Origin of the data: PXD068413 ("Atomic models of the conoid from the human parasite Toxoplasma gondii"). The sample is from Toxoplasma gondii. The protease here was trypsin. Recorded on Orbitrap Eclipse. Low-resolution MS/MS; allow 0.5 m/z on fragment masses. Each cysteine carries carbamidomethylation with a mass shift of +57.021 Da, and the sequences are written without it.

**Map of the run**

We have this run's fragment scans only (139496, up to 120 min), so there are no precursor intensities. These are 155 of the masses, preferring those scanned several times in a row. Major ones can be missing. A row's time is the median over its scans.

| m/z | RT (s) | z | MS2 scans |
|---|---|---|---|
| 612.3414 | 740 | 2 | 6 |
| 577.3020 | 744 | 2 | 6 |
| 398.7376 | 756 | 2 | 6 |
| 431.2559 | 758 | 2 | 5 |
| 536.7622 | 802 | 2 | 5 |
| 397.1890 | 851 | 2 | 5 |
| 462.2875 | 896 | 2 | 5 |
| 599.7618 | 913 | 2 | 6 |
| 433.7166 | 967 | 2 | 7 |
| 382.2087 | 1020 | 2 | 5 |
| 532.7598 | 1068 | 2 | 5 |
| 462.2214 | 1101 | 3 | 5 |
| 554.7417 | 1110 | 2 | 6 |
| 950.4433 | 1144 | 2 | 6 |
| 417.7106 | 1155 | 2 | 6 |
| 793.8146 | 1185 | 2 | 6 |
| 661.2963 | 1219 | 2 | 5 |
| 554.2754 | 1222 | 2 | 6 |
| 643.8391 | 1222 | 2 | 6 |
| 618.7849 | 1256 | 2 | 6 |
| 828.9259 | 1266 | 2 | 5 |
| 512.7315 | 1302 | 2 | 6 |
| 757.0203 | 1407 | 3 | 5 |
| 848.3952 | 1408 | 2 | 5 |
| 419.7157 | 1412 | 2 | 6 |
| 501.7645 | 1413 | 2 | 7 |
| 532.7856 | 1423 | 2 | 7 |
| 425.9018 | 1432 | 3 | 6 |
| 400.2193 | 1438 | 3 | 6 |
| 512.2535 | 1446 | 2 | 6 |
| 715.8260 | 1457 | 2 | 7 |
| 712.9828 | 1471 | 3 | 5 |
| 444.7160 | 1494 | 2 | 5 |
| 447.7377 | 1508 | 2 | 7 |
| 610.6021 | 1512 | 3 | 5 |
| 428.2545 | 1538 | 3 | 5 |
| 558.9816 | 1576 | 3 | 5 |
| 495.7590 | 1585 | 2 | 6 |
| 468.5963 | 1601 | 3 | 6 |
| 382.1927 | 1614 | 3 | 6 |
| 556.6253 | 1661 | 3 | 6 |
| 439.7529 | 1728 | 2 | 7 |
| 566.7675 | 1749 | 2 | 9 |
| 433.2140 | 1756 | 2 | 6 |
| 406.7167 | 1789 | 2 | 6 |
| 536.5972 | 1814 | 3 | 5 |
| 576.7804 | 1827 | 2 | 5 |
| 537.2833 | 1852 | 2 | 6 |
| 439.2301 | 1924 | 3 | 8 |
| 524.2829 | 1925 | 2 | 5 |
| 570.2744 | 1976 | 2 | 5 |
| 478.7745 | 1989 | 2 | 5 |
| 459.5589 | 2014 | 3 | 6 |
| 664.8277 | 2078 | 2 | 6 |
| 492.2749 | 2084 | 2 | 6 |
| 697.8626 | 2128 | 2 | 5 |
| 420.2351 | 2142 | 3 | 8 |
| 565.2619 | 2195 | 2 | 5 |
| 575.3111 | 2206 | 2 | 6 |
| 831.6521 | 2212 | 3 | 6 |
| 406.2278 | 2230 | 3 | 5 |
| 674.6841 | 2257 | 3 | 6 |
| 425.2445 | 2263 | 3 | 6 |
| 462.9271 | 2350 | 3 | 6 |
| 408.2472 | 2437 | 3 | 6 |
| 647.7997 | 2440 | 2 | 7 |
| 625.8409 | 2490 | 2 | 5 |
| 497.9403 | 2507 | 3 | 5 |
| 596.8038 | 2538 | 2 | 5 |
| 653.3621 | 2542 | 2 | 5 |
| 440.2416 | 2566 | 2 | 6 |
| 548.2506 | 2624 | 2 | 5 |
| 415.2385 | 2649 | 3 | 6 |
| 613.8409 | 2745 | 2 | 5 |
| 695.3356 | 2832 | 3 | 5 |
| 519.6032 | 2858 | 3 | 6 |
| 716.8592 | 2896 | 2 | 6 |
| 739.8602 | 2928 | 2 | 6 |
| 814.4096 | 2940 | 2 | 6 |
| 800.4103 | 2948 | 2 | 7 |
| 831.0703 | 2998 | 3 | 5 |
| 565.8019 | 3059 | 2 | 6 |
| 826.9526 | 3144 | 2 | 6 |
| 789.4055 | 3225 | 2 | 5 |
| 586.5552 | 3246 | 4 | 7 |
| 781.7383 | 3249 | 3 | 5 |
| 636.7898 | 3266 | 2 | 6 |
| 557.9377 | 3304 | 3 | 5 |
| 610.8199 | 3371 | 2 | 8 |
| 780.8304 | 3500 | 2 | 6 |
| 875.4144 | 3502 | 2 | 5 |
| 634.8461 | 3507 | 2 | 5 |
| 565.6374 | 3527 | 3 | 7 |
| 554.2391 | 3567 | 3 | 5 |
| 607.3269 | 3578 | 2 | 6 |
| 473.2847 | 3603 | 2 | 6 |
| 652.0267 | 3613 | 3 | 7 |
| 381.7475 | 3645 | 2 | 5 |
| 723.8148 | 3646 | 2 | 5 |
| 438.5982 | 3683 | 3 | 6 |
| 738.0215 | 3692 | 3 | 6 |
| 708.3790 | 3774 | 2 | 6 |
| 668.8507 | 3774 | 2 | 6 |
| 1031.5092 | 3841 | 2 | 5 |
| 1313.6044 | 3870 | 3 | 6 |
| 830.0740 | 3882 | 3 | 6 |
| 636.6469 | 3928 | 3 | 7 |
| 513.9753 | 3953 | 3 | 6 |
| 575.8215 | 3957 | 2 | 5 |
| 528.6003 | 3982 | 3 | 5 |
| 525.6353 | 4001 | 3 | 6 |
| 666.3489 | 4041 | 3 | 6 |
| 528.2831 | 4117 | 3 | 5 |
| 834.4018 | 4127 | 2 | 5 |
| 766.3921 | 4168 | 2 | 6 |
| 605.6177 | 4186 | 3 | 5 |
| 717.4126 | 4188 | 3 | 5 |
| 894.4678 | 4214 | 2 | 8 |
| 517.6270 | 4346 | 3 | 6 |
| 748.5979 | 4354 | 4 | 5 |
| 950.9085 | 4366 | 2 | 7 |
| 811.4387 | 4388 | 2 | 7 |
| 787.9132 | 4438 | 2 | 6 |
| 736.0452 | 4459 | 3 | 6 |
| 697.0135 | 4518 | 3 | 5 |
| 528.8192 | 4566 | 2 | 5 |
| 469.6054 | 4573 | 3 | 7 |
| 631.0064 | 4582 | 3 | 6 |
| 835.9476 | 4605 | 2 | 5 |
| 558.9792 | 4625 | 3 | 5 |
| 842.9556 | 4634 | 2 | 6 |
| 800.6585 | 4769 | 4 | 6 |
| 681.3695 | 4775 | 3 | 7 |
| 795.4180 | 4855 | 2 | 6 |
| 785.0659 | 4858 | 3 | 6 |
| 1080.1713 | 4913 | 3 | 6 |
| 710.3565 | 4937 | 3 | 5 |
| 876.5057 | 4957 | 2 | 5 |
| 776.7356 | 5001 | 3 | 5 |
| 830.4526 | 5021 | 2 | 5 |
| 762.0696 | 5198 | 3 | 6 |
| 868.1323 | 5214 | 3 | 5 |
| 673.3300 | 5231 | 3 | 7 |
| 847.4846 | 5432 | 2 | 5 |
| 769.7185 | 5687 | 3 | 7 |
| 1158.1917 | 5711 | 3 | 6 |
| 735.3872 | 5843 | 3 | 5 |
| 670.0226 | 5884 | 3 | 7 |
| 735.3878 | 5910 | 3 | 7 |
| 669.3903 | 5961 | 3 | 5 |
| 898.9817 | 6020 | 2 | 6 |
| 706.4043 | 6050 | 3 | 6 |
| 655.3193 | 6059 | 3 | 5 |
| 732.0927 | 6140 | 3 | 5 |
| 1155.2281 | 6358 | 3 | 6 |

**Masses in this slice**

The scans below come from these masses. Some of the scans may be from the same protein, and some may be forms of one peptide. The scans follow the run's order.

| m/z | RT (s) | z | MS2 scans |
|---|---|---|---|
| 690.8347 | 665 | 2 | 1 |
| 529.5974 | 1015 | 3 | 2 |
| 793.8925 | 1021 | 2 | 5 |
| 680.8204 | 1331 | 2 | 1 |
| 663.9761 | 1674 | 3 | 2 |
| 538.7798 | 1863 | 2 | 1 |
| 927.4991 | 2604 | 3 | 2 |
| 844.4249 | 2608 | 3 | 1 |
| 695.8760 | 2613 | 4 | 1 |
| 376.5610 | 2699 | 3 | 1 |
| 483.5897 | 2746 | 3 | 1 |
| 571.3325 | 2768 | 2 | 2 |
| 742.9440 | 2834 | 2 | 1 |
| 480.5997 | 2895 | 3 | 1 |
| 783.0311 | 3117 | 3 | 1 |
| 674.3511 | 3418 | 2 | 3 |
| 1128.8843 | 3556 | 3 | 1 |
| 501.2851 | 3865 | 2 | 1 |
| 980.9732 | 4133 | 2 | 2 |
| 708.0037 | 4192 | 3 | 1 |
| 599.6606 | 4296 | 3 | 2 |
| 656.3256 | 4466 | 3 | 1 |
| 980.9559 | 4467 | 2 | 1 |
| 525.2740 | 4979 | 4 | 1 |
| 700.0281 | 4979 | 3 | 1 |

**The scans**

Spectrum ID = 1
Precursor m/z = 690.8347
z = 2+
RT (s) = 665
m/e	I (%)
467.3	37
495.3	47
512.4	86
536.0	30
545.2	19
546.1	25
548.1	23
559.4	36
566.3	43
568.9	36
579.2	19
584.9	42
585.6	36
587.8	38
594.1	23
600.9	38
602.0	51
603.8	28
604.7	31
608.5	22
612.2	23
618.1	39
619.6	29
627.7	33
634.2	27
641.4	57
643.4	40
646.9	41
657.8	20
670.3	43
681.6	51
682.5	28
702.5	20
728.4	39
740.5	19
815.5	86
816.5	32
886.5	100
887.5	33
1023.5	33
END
Explained peaks:
- y6, 641.4
- y7, 728.4
- y8, 815.5
- y9, 886.5
- y10, 1023.5
- y10++, 512.4
- y11++, 548.1
- b6, 495.3
- b7, 566.3
- b9, 740.5
- b14++, 603.8
- parent-H2O++, 681.6
- y8 isotope, 816.5
- y9 isotope, 887.5
Top candidate: GASAAHASSPPANSR - secure

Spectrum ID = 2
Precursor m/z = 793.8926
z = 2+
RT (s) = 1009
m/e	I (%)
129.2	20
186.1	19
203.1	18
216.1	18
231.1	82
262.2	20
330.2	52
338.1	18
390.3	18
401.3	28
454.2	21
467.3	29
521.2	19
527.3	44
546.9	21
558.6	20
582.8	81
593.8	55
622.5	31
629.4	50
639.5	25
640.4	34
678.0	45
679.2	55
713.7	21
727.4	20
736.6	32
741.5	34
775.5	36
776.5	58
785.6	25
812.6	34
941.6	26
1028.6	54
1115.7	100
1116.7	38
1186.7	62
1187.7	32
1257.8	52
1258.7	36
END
Explained peaks:
- y2, 262.2
- y3, 390.3
- y4, 527.3
- y5, 640.4
- y6, 741.5
- y7, 812.6
- y8, 941.6
- y9, 1028.6
- y10, 1115.7
- y10++, 558.6
- y11, 1186.7
- y11++, 593.8
- y12, 1257.8
- y12++, 629.4
- y13++, 679.2
- b2, 231.1
- b3, 330.2
- b4, 401.3
- b8, 775.5
- y5-H2O, 622.5
- b5-H2O, 454.2
- a2, 203.1
- y10 isotope, 1116.7
- y11 isotope, 1187.7
- y12 isotope, 1258.7
Top candidate: TEVAASSEATLHQSR - secure

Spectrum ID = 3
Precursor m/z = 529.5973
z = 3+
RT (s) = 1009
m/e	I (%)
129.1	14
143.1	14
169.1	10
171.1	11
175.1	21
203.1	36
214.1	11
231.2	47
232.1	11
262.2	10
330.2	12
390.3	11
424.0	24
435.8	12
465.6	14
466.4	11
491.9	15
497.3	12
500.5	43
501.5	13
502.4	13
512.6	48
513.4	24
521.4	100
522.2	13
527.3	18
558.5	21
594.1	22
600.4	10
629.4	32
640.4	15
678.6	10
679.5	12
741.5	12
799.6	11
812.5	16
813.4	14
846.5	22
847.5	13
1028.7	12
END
The same neutral mass as scan 2, in a different charge state and at about the same time. Shared peaks include that scan's y4, y5, y6, y7, y9, y10++, y11++ and y12++.
Explained peaks:
- y1, 175.1
- y2, 262.2
- y3, 390.3
- y4, 527.3
- y5, 640.4
- y6, 741.5
- y7, 812.5
- y9, 1028.7
- y10++, 558.5
- y11++, 594.1
- y12++, 629.4
- b2, 231.2
- b3, 330.2
- b9, 846.5
- b9++, 424.0
- a2, 203.1
- b9 isotope, 847.5
Top candidate: TEVAASSEATLHQSR - secure

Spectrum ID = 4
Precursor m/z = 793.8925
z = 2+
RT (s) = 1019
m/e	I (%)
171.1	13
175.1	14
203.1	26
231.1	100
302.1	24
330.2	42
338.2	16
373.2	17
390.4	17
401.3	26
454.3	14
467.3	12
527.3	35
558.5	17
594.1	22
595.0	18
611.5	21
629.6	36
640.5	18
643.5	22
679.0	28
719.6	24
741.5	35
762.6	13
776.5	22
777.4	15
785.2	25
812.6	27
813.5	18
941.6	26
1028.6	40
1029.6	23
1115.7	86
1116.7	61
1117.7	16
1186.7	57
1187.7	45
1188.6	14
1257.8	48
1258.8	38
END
Same precursor as scan 2 and at about the same time. The peaks in common include that scan's y9, y10, y10++, y11, y11++, y12, y12++ and y13++.
Explained peaks:
- y1, 175.1
- y3, 390.4
- y4, 527.3
- y5, 640.5
- y6, 741.5
- y7, 812.6
- y8, 941.6
- y9, 1028.6
- y10, 1115.7
- y10++, 558.5
- y11, 1186.7
- y11++, 594.1
- y12, 1257.8
- y12++, 629.6
- y13++, 679.0
- b2, 231.1
- b3, 330.2
- b4, 401.3
- b5-H2O, 454.3
- a2, 203.1
- y3-NH3 or a4, 373.2
- parent-H2O++, 785.2
- y7 isotope, 813.5
- y9 isotope, 1029.6
- y10 isotope, 1116.7
- y11 isotope, 1187.7
- y12 isotope, 1258.8
Top candidate: TEVAASSEATLHQSR - secure

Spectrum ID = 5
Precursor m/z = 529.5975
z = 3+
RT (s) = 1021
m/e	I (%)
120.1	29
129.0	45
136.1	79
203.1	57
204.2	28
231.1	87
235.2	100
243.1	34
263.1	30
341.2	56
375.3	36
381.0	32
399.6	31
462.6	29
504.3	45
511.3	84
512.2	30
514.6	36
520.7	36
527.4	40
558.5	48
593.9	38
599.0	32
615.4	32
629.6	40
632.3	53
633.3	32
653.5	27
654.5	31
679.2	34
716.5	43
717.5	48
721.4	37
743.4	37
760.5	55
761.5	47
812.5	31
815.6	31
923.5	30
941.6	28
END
Same neutral mass as scan 2, at another charge and at about the same time. Shared peaks include scan 2's b2, y4, y7, y8, y10++, y11++, y12++ and y13++.
Explained peaks:
- y4, 527.4
- y7, 812.5
- y8, 941.6
- y10++, 558.5
- y11++, 593.9
- y12++, 629.6
- y13++, 679.2
- y14++, 743.4
- b2, 231.1
- a2, 203.1
- y8-H2O++ or y8-NH3++, 462.6
Top candidate: TEVAASSEATLHQSR - secure

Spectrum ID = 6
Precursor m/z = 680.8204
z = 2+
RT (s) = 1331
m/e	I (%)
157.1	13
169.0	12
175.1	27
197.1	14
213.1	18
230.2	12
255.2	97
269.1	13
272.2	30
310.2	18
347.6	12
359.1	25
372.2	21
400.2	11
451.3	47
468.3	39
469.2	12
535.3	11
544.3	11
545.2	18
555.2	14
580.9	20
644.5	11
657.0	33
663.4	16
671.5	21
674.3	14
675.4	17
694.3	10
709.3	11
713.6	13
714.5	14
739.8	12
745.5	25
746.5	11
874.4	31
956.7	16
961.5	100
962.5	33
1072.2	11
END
Explained peaks:
- y1, 175.1
- y2, 272.2
- y3, 359.1
- y5, 545.2
- y6, 674.3
- y7, 745.5
- y8, 874.4
- y9, 961.5
- b3, 230.2
- b5, 400.2
- y1-H2O, 157.1
- b4-H2O, 269.1
- a5, 372.2
- y7 isotope, 746.5
- y9 isotope, 962.5
Top candidate: AASGISEAEADSPR - secure

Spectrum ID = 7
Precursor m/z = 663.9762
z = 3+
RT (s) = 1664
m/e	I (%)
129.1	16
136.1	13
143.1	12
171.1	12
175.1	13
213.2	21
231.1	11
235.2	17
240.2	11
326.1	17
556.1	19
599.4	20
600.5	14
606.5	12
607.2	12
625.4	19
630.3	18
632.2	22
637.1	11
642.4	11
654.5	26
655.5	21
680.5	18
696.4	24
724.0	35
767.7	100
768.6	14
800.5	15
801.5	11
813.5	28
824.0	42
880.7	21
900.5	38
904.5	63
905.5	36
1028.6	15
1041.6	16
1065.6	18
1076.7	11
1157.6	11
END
Explained peaks:
- y1, 175.1
- y9, 904.5
- y10, 1041.6
- y12++, 637.1
- y13++, 680.5
- y14++, 724.0
- y15++, 767.7
- y16++, 824.0
- y17++, 880.7
- b2, 231.1
- y6-NH3, 632.2
- b2-H2O, 213.2
- b3-H2O, 326.1
- y9 isotope, 905.5
Top candidate: ETLLSSSCAHPASACTAAR - secure

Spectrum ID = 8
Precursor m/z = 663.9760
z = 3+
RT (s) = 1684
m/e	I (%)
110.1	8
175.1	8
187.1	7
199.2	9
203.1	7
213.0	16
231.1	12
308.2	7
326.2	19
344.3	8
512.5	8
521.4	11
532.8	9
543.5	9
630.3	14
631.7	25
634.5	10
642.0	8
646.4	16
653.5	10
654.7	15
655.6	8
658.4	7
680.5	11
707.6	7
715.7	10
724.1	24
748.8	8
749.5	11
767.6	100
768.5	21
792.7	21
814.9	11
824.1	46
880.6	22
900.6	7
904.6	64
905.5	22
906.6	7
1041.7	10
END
The same precursor as scan 7 and at about the same time. Shared peaks include scan 7's y1, y9, y10, y13++, y14++, y15++, y16++ and y17++.
Explained peaks:
- y1, 175.1
- y9, 904.6
- y10, 1041.7
- y10++, 521.4
- y13++, 680.5
- y14++, 724.1
- y15++, 767.6
- y16++, 824.1
- y17++, 880.6
- b2, 231.1
- b3, 344.3
- b3-H2O, 326.2
- a2, 203.1
- parent-H2O+++, 658.4
- immonium H, 110.1
- y9 isotope, 905.5
Top candidate: ETLLSSSCAHPASACTAAR - probable

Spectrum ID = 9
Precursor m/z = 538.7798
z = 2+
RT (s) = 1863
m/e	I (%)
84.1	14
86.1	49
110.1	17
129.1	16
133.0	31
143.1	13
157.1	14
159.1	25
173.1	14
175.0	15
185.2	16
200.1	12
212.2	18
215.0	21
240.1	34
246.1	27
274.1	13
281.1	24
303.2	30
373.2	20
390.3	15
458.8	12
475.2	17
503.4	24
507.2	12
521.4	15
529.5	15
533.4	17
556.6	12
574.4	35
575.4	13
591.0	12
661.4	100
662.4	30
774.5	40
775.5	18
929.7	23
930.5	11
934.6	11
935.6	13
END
Explained peaks:
- y1, 175.0
- y3, 390.3
- y5, 574.4
- y6, 661.4
- y7, 774.5
- y8, 934.6
- b2, 143.1
- b3, 303.2
- y1-H2O, 157.1
- y3-NH3, 373.2
- immonium L/I, 86.1
- y5 isotope, 575.4
- y6 isotope, 662.4
- y7 isotope, 775.5
Top candidate: AACLSALTNR - secure

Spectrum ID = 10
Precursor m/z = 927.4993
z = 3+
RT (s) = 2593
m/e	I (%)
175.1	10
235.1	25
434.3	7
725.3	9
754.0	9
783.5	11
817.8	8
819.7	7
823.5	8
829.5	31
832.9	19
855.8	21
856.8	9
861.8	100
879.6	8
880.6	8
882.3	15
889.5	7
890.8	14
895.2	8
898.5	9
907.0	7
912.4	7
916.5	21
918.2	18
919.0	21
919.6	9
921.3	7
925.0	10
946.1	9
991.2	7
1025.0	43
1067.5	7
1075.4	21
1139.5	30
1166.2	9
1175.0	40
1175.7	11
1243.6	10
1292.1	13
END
Explained peaks:
- y1, 175.1
- y19++, 1025.0
- y20++, 1075.4
- y21++, 1139.5
- y22++, 1175.0
- y22+++, 783.5
- y23++, 1243.6
- y23+++, 829.5
- y24++, 1292.1
- y17-H2O++, 916.5
- y16++ or y24+++, 861.8
Top candidate: VVPHAQTPTQEASHSTGAEVLRPLVR - probable

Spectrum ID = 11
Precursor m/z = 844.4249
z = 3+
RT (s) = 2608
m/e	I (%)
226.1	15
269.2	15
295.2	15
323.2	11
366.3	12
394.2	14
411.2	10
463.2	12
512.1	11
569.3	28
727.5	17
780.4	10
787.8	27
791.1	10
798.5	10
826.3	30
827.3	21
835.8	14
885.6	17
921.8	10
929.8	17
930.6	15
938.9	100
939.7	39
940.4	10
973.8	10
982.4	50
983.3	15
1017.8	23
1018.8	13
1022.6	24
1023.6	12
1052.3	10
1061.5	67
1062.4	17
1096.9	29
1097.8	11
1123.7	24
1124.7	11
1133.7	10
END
Explained peaks:
- y7, 727.5
- y8, 798.5
- y9, 885.6
- y10, 1022.6
- y10++, 512.1
- y11, 1123.7
- y16++, 826.3
- y18++, 938.9
- y20++, 1017.8
- y21++, 1061.5
- y22++, 1096.9
- y24+++, 787.8
- b3, 269.2
- b5, 411.2
- y21-H2O++, 1052.3
- b4-NH3, 323.2
- b5-NH3, 394.2
- b7 or y5, 569.3
- y19++ or b21++, 982.4
- y10 isotope, 1023.6
- y11 isotope, 1124.7
Top candidate: NGPAASASPQASQQLTHSAGTPSLPR - secure

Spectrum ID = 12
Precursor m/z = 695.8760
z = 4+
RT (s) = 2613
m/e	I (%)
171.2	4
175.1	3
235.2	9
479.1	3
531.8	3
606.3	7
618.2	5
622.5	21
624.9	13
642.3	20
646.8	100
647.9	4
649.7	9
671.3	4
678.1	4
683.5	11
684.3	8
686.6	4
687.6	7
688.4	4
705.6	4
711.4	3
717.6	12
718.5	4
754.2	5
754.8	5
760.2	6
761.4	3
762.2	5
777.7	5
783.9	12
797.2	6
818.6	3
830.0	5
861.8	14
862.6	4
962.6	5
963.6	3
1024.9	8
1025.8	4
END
The same neutral mass as scan 10, in a different charge state and at about the same time. Shared peaks include scan 10's y1, y19++ and y22+++.
Explained peaks:
- y1, 175.1
- y12++, 649.7
- y15++, 797.2
- y19++, 1024.9
- y19+++, 683.5
- y22+++, 783.9
- y5-H2O, 622.5
- a2, 171.2
- y16++ or y24+++, 861.8
Top candidate: VVPHAQTPTQEASHSTGAEVLRPLVR - probable

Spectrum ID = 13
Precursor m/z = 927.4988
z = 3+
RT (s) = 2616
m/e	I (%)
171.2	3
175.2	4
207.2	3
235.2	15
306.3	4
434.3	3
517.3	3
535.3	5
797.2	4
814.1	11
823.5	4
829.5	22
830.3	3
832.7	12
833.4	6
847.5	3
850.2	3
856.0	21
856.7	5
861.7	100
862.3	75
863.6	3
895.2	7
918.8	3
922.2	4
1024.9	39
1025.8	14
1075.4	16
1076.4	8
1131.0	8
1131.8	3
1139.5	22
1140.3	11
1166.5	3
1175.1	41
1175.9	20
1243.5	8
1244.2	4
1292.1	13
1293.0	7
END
Same neutral mass as scan 12, at another charge and at about the same time. Recurring here: scan 12's y1, y15++ and y19++.
Explained peaks:
- y1, 175.2
- y15++, 797.2
- y19++, 1024.9
- y20++, 1075.4
- y21++, 1139.5
- y22++, 1175.1
- y23++, 1243.5
- y23+++, 829.5
- y24++, 1292.1
- a2, 171.2
- y16++ or y24+++, 861.7
Top candidate: VVPHAQTPTQEASHSTGAEVLRPLVR - probable

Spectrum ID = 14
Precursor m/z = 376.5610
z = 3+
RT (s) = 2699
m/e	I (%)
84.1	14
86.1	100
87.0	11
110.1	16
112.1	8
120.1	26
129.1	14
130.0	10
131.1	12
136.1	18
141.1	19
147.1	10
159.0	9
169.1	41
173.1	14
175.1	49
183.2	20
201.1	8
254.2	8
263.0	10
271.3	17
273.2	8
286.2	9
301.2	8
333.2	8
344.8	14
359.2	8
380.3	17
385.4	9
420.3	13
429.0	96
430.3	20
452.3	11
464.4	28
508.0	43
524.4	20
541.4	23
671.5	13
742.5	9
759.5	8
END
Explained peaks:
- y1, 175.1
- y4, 541.4
- y4++, 271.3
- y5++, 344.8
- y6, 759.5
- y6++, 380.3
- y7++, 429.0
- y8++, 464.4
- y9++, 508.0
- b2, 201.1
- y4-NH3, 524.4
- b2-H2O, 183.2
- a2, 173.1
- b3-H2O or y6+++, 254.2
- immonium L/I, 86.1
- immonium F, 120.1
Top candidate: LSAPAFPLRR - secure

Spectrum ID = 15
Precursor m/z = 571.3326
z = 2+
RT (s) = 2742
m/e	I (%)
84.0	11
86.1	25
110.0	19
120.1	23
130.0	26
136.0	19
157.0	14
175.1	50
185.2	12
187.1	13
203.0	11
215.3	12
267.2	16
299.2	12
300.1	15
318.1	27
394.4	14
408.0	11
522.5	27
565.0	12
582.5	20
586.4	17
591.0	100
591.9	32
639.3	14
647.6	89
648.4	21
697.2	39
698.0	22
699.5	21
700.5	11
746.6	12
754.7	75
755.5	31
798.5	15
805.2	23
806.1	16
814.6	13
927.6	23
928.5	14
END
Explained peaks:
- y1, 175.1
- y5, 586.4
- y6, 699.5
- y7, 798.5
- y8, 927.6
- b2, 215.3
- a2, 187.1
- y6 isotope, 700.5
- y8 isotope, 928.5
Top candidate: ITEVLQSVPR - secure

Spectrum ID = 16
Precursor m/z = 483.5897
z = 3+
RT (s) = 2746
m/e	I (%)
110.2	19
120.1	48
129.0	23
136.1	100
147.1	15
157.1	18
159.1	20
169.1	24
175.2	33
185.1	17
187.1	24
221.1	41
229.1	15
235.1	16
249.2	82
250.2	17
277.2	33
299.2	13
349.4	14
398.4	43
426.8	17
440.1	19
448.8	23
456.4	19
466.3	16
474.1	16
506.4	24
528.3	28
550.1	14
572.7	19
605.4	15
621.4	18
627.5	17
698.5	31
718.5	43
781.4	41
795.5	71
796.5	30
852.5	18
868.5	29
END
Explained peaks:
- y1, 175.2
- y4, 528.3
- y5, 627.5
- y6, 698.5
- y7, 795.5
- y7++, 398.4
- y8++, 448.8
- b2, 277.2
- y1-H2O, 157.1
- a2, 249.2
- immonium H, 110.2
- immonium Y, 136.1
- y7 isotope, 796.5
Top candidate: LYYLTPAVTHDR - secure

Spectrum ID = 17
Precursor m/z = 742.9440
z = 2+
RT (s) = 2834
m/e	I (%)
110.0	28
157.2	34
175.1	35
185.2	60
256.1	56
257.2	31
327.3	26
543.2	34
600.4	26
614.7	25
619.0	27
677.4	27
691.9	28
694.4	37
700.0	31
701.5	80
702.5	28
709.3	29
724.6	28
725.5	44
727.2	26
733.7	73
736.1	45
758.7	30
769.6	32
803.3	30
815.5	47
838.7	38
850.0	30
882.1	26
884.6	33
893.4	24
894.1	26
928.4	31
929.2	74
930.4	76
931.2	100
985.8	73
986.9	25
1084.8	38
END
Explained peaks:
- y1, 175.1
- y7, 758.7
- y8, 815.5
- y9, 928.4
- y10, 985.8
- y11, 1084.8
- y11++, 543.2
- y1-H2O, 157.2
- parent-H2O++, 733.7
- y10 isotope, 986.9
Top candidate: TLSVVGIGSSKPLAR - secure

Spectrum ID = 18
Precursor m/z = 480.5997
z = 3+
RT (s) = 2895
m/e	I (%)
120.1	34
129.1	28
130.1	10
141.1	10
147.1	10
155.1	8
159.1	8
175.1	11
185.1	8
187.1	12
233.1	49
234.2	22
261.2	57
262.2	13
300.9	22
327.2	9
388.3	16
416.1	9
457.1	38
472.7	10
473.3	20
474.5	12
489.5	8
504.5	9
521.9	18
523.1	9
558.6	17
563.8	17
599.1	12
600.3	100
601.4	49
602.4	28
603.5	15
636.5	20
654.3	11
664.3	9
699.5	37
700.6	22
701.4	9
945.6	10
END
Explained peaks:
- y1, 147.1
- y8, 945.6
- y10++, 558.6
- y12++, 636.5
- y13+++, 457.1
- y1-H2O, 129.1
- a2, 141.1
- y7++ or y3, 416.1
- y4 or y8++, 473.3
Top candidate: APGVAVDDLEGLRK - secure

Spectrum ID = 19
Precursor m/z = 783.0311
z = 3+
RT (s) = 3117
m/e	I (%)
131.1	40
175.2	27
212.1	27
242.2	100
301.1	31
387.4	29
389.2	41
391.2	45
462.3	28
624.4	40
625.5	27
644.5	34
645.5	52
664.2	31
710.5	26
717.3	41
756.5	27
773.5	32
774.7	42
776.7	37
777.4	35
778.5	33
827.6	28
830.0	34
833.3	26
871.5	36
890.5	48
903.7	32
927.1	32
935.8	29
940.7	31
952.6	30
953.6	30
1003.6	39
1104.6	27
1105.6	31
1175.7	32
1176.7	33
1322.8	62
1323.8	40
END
Explained peaks:
- y1, 175.2
- y3, 387.4
- y8, 952.6
- y12++, 664.2
- y14++, 756.5
- y15++, 830.0
- y16++, 903.7
- y17+++, 645.5
- b4, 301.1
- b3-H2O, 212.1
- a2, 131.1
- parent-H2O+++, 777.4
Top candidate: ASAALQM[+15.9949]M[+15.9949]ANAGFVEHVEAPDR - probable

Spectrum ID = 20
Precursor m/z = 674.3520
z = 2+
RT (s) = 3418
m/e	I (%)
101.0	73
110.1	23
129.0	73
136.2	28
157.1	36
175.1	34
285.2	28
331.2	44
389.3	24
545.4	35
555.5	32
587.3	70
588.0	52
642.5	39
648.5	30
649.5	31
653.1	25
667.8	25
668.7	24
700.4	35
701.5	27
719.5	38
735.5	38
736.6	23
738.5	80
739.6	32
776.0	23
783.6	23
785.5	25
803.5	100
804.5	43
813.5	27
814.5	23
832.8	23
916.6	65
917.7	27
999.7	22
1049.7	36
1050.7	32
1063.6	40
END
Explained peaks:
- y1, 175.1
- y3, 331.2
- y5, 545.4
- y7, 803.5
- y8, 916.6
- y9, 1063.6
- b2, 157.1
- b3, 285.2
- y7-H2O, 785.5
- b9-H2O, 999.7
- a2, 129.0
- y7 isotope, 804.5
- y8 isotope, 917.7
Top candidate: GVQM[+15.9949]LEETIGVR - secure

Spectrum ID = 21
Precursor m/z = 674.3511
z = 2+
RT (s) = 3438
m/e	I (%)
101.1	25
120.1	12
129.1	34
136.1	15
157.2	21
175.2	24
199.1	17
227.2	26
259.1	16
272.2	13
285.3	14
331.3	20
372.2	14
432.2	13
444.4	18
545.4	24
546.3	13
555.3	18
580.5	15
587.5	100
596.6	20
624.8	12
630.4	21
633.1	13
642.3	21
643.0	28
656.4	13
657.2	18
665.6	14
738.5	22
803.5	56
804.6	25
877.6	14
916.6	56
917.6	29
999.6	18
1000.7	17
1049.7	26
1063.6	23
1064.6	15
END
The same precursor as scan 20 and at about the same time. Recurring here: that scan's b2, b3, y1, y3, y7, y8 and y9.
Explained peaks:
- y1, 175.2
- y3, 331.3
- y4, 444.4
- y7, 803.5
- y8, 916.6
- y9, 1063.6
- y10++, 596.6
- b2, 157.2
- b3, 285.3
- b4, 432.2
- y10-H2O++, 587.5
- b6-H2O, 656.4
- b9-H2O, 999.6
- a2, 129.1
- b5 or y5, 545.4
- parent-H2O++, 665.6
- y7 isotope, 804.6
- y8 isotope, 917.6
- y9 isotope, 1064.6
Top candidate: GVQM[+15.9949]LEETIGVR - secure

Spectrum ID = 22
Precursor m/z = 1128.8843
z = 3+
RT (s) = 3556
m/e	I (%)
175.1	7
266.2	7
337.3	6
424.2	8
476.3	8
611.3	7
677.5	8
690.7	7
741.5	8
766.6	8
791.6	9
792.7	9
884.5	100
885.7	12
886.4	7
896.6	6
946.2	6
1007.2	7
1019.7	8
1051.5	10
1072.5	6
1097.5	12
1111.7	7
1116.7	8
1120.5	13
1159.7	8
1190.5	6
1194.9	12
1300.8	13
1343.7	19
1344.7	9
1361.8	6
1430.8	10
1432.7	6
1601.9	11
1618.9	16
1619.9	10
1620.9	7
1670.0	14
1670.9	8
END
Explained peaks:
- y4, 476.3
- y7, 791.6
- y11, 1159.7
- y13, 1343.7
- y14, 1430.8
- y17, 1670.0
- b7, 677.5
- b14, 1300.8
- b16++, 766.6
- b17, 1618.9
- b12-H2O, 1072.5
- b17-NH3, 1601.9
- y13 isotope, 1344.7
- y17 isotope, 1670.9
Top candidate: AQAATPHPAASSPLCASPPAASPSPAAEESVSLEK - probable

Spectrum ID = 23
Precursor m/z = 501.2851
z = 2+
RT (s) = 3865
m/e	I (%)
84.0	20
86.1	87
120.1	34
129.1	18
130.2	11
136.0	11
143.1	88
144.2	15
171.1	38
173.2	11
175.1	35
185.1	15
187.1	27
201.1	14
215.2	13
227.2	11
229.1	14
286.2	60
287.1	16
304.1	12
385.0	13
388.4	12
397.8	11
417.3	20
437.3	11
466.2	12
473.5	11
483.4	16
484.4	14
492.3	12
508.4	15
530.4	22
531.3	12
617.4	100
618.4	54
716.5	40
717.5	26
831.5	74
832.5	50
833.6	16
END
Explained peaks:
- y1, 175.1
- y2, 304.1
- y3, 417.3
- y4, 530.4
- y5, 617.4
- y6, 716.5
- y7, 831.5
- b2, 171.1
- b3, 286.2
- a2, 143.1
- parent-H2O++, 492.3
- immonium L/I, 86.1
- y5 isotope, 618.4
- y7 isotope, 832.5
Top candidate: GLDVSLLER - secure

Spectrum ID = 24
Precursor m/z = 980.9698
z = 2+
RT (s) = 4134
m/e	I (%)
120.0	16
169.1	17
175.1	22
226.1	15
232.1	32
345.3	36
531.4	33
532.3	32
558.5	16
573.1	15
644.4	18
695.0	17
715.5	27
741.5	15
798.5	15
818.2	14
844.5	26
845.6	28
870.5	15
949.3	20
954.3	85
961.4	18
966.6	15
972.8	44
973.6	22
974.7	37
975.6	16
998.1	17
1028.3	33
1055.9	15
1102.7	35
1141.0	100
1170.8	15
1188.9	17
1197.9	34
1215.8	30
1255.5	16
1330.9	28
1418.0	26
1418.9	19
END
Explained peaks:
- y1, 175.1
- y2, 232.1
- y3, 345.3
- y5, 531.4
- y6, 644.4
- y7, 715.5
- y8, 844.5
- y16++, 845.6
Top candidate: VGNGSESDLQEEAIADLGR via the M+1 peak - favoured; else VGNGSESDLQ[+0.9840]EEAIADLGR - outside chance

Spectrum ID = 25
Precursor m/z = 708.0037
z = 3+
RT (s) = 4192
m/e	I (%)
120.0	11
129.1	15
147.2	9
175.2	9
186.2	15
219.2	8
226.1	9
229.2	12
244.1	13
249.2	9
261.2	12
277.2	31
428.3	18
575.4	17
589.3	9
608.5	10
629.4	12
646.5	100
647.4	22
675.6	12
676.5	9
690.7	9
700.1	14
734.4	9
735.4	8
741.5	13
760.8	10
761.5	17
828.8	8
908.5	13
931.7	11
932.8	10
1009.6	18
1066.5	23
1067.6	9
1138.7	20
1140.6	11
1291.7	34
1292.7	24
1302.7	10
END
Explained peaks:
- y1, 175.2
- y5, 734.4
- y8, 1066.5
- y10, 1291.7
- y10++, 646.5
- b2, 129.1
- b3, 186.2
- a4, 229.2
- immonium F, 120.0
- y8 isotope, 1067.6
- y10 isotope, 1292.7
Top candidate: AGGASQIFVPQGFQCDFHR - probable

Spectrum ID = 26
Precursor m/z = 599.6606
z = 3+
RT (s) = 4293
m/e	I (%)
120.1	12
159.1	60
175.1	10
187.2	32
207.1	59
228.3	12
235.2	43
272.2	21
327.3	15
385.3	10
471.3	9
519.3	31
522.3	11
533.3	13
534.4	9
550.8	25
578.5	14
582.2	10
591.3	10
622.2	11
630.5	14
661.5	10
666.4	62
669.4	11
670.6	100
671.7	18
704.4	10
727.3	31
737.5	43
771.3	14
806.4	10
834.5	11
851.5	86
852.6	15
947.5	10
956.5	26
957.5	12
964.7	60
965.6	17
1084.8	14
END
Explained peaks:
- y1, 175.1
- y2, 272.2
- y3, 385.3
- y4, 522.3
- y5, 669.4
- y8, 956.5
- y9, 1084.8
- y10++, 578.5
- y11++, 622.2
- y12++, 670.6
- y13++, 727.3
- y15++, 806.4
- b2, 187.2
- y7-H2O, 851.5
- y12-H2O++, 661.5
- b4-H2O, 327.3
- a2, 159.1
- immonium F, 120.1
- y7-H2O isotope, 852.6
- y8 isotope, 957.5
Top candidate: SVASLPSAQSSLFHLPR - secure

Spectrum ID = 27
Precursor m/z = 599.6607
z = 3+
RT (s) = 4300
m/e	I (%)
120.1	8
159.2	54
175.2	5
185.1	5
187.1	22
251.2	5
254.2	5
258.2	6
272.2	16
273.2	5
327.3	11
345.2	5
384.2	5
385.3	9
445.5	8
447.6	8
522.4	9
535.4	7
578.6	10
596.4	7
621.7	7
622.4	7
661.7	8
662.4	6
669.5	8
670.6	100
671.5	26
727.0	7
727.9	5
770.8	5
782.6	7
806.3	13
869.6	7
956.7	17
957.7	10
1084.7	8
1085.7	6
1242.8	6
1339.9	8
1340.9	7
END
Same precursor as scan 26 and at about the same time. Shared peaks include scan 26's y4, y5, y8, y9, y10++, y12++, y13++ and y15++.
Explained peaks:
- y1, 175.2
- y2, 272.2
- y3, 385.3
- y4, 522.4
- y5, 669.5
- y6, 782.6
- y7, 869.6
- y8, 956.7
- y9, 1084.7
- y10++, 578.6
- y11, 1242.8
- y12, 1339.9
- y12++, 670.6
- y12+++, 447.6
- y13++, 727.0
- y14++, 770.8
- y15++, 806.3
- b2, 187.1
- b3, 258.2
- b4, 345.2
- y2-H2O, 254.2
- y12-H2O++, 661.7
- b4-H2O, 327.3
- a2, 159.2
- immonium F, 120.1
- y8 isotope, 957.7
- y9 isotope, 1085.7
- y12 isotope, 1340.9
Top candidate: SVASLPSAQSSLFHLPR - secure

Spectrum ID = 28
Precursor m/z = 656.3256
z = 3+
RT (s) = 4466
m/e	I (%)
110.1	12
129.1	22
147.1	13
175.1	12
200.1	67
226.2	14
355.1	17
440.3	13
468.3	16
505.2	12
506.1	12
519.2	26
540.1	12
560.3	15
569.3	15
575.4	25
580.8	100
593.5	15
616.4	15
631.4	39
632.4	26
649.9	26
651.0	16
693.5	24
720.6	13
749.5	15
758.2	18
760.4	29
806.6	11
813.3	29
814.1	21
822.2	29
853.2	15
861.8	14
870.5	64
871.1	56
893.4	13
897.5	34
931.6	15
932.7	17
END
Explained peaks:
- y1, 175.1
- y5, 560.3
- y6, 631.4
- y7, 760.4
- y8, 897.5
- y12++, 693.5
- y13++, 758.2
- y14++, 822.2
- y15++, 870.5
- y15+++, 580.8
- a2, 200.1
- immonium H, 110.1
Top candidate: NLPQEIDFLHEAANAER - secure

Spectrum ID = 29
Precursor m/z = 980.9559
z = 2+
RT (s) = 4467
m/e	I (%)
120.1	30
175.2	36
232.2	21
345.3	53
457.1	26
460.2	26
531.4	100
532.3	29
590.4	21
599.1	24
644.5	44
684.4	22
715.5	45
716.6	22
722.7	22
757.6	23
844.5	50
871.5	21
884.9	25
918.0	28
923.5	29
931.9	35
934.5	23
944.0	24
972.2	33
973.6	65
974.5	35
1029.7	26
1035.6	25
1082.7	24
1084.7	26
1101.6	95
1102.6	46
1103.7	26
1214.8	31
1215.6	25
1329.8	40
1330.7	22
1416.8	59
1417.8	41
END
Explained peaks:
- y1, 175.2
- y2, 232.2
- y3, 345.3
- y4, 460.2
- y5, 531.4
- y6, 644.5
- y7, 715.5
- y8, 844.5
- y9, 973.6
- y10, 1101.6
- y11, 1214.8
- y12, 1329.8
- y13, 1416.8
- y18++, 931.9
- y11-H2O++, 599.1
- parent-H2O++, 972.2
- y5 isotope, 532.3
- y7 isotope, 716.6
- y9 isotope, 974.5
- y10 isotope, 1102.6
- y11 isotope, 1215.6
- y12 isotope, 1330.7
- y13 isotope, 1417.8
Top candidate: VGN[+0.9840]GSESDLQEEAIADLGR - probable

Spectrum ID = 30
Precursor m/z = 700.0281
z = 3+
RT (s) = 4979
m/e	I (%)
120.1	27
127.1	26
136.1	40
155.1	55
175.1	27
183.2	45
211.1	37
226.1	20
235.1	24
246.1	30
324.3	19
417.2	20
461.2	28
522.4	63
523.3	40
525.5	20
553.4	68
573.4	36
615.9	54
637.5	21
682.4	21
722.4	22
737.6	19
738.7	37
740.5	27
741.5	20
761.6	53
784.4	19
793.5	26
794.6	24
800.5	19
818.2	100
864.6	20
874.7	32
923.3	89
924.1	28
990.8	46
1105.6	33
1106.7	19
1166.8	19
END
Explained peaks:
- y1, 175.1
- y4, 522.4
- y5, 637.5
- y6, 784.4
- y7++, 461.2
- y9, 1105.6
- y9++, 553.4
- y13++, 761.6
- y14++, 818.2
- y15++, 874.7
- y16++, 923.3
- y16+++, 615.9
- b2, 155.1
- b14-H2O++, 722.4
- a2, 127.1
- a3, 226.1
- immonium F, 120.1
- y9 isotope, 1106.7
Top candidate: GPVPLLSDVDPSHFDPLHR - secure

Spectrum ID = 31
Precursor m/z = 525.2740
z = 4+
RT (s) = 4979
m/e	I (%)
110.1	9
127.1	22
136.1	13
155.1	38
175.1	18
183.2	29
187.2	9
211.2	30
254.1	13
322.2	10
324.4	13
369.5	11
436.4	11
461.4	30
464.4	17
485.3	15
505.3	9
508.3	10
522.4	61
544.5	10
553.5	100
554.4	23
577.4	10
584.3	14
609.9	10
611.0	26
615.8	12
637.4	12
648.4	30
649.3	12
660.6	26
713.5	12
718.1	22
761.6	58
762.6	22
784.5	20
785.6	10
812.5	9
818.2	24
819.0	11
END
The same neutral mass as scan 30, at another charge and at about the same time. Shared peaks include that scan's y1, y4, y5, y6, y7++, y9++, y13++ and y14++.
Explained peaks:
- y1, 175.1
- y4, 522.4
- y5, 637.4
- y6, 784.5
- y7++, 461.4
- y9++, 553.5
- y9+++, 369.5
- y10++, 611.0
- y11++, 660.6
- y12++, 718.1
- y13++, 761.6
- y13+++, 508.3
- y14++, 818.2
- b2, 155.1
- b3, 254.1
- b5, 464.4
- b6, 577.4
- y9-H2O++, 544.5
- a2, 127.1
- immonium H, 110.1
- y6 isotope, 785.6
Top candidate: GPVPLLSDVDPSHFDPLHR - secure

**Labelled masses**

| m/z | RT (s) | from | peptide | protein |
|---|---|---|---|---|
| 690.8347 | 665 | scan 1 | GASAAHASSPPANSR | AAA family protein (S8GHS9) |
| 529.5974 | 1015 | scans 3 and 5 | TEVAASSEATLHQSR | Uncharacterized protein (S8GPT0) |
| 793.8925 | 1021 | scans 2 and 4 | TEVAASSEATLHQSR | Uncharacterized protein (S8GPT0) |
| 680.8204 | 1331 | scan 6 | AASGISEAEADSPR | ABC1 family protein (S8F9D6) |
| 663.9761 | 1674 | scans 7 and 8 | ETLLSSSCAHPASACTAAR | Uncharacterized protein (S8GPT0) |
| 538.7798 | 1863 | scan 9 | AACLSALTNR | AAA family protein (S8GHS9) |
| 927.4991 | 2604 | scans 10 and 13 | VVPHAQTPTQEASHSTGAEVLRPLVR | Uncharacterized protein (S8GPT0) |
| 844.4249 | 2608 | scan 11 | NGPAASASPQASQQLTHSAGTPSLPR | AAA family protein (S8GHS9) |
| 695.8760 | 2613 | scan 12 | VVPHAQTPTQEASHSTGAEVLRPLVR | Uncharacterized protein (S8GPT0) |
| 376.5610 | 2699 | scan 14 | LSAPAFPLRR | ABC1 family protein (S8F9D6) |
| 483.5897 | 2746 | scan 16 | LYYLTPAVTHDR | AAA family protein (S8GHS9) |
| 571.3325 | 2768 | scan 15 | ITEVLQSVPR | ABC1 family protein (S8F9D6) |
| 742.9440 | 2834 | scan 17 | TLSVVGIGSSKPLAR | AAA family protein (S8GHS9) |
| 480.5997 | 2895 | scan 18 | APGVAVDDLEGLRK | ABC1 family protein (S8F9D6) |
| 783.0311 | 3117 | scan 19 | ASAALQM[+15.9949]M[+15.9949]ANAGFVEHVEAPDR | AAA family protein (S8GHS9) |
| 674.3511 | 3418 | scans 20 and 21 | GVQM[+15.9949]LEETIGVR | Uncharacterized protein (S8GPT0) |
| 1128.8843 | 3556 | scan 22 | AQAATPHPAASSPLCASPPAASPSPAAEESVSLEK | AAA family protein (S8GHS9) |
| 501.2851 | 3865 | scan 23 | GLDVSLLER | AAA family protein (S8GHS9) |
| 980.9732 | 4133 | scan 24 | VGNGSESDLQEEAIADLGR via the M+1 peak (uncertain) | AAA family protein (S8GHS9) |
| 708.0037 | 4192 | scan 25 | AGGASQIFVPQGFQCDFHR | AAA family protein (S8GHS9) |
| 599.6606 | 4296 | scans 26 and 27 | SVASLPSAQSSLFHLPR | Uncharacterized protein (S8GPT0) |
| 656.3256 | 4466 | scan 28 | NLPQEIDFLHEAANAER | ABC1 family protein (S8F9D6) |
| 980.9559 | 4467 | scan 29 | VGN[+0.9840]GSESDLQEEAIADLGR | AAA family protein (S8GHS9) |
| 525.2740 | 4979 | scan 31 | GPVPLLSDVDPSHFDPLHR | AAA family protein (S8GHS9) |
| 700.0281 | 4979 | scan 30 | GPVPLLSDVDPSHFDPLHR | AAA family protein (S8GHS9) |

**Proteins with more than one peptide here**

- Scans 1, 9, 11, 16, 17, 19, 22, 23, 24, 25, 29, 30 and 31: 11 peptides of AAA family protein (TGME49_211690, S8GHS9). These scans cover residues 217-277, 319-333, 548-584, 844-855, 902-920, 1016-1025, 1084-1102, 1202-1210 and 1472-1490 of its 1538 residues.
- Scans 2, 3, 4, 5, 7, 8, 10, 12, 13, 20, 21, 26 and 27: 5 peptides of Uncharacterized protein (TGME49_244600, S8GPT0). These scans cover residues 188-206, 277-293, 316-341, 397-411 and 472-483 of its 489 residues.
- Scans 6, 14, 15, 18 and 28: 5 peptides of ABC1 family protein (TGME49_202160, S8F9D6). These scans cover residues 97-106, 312-328, 437-450, 545-558 and 795-804 of its 918 residues.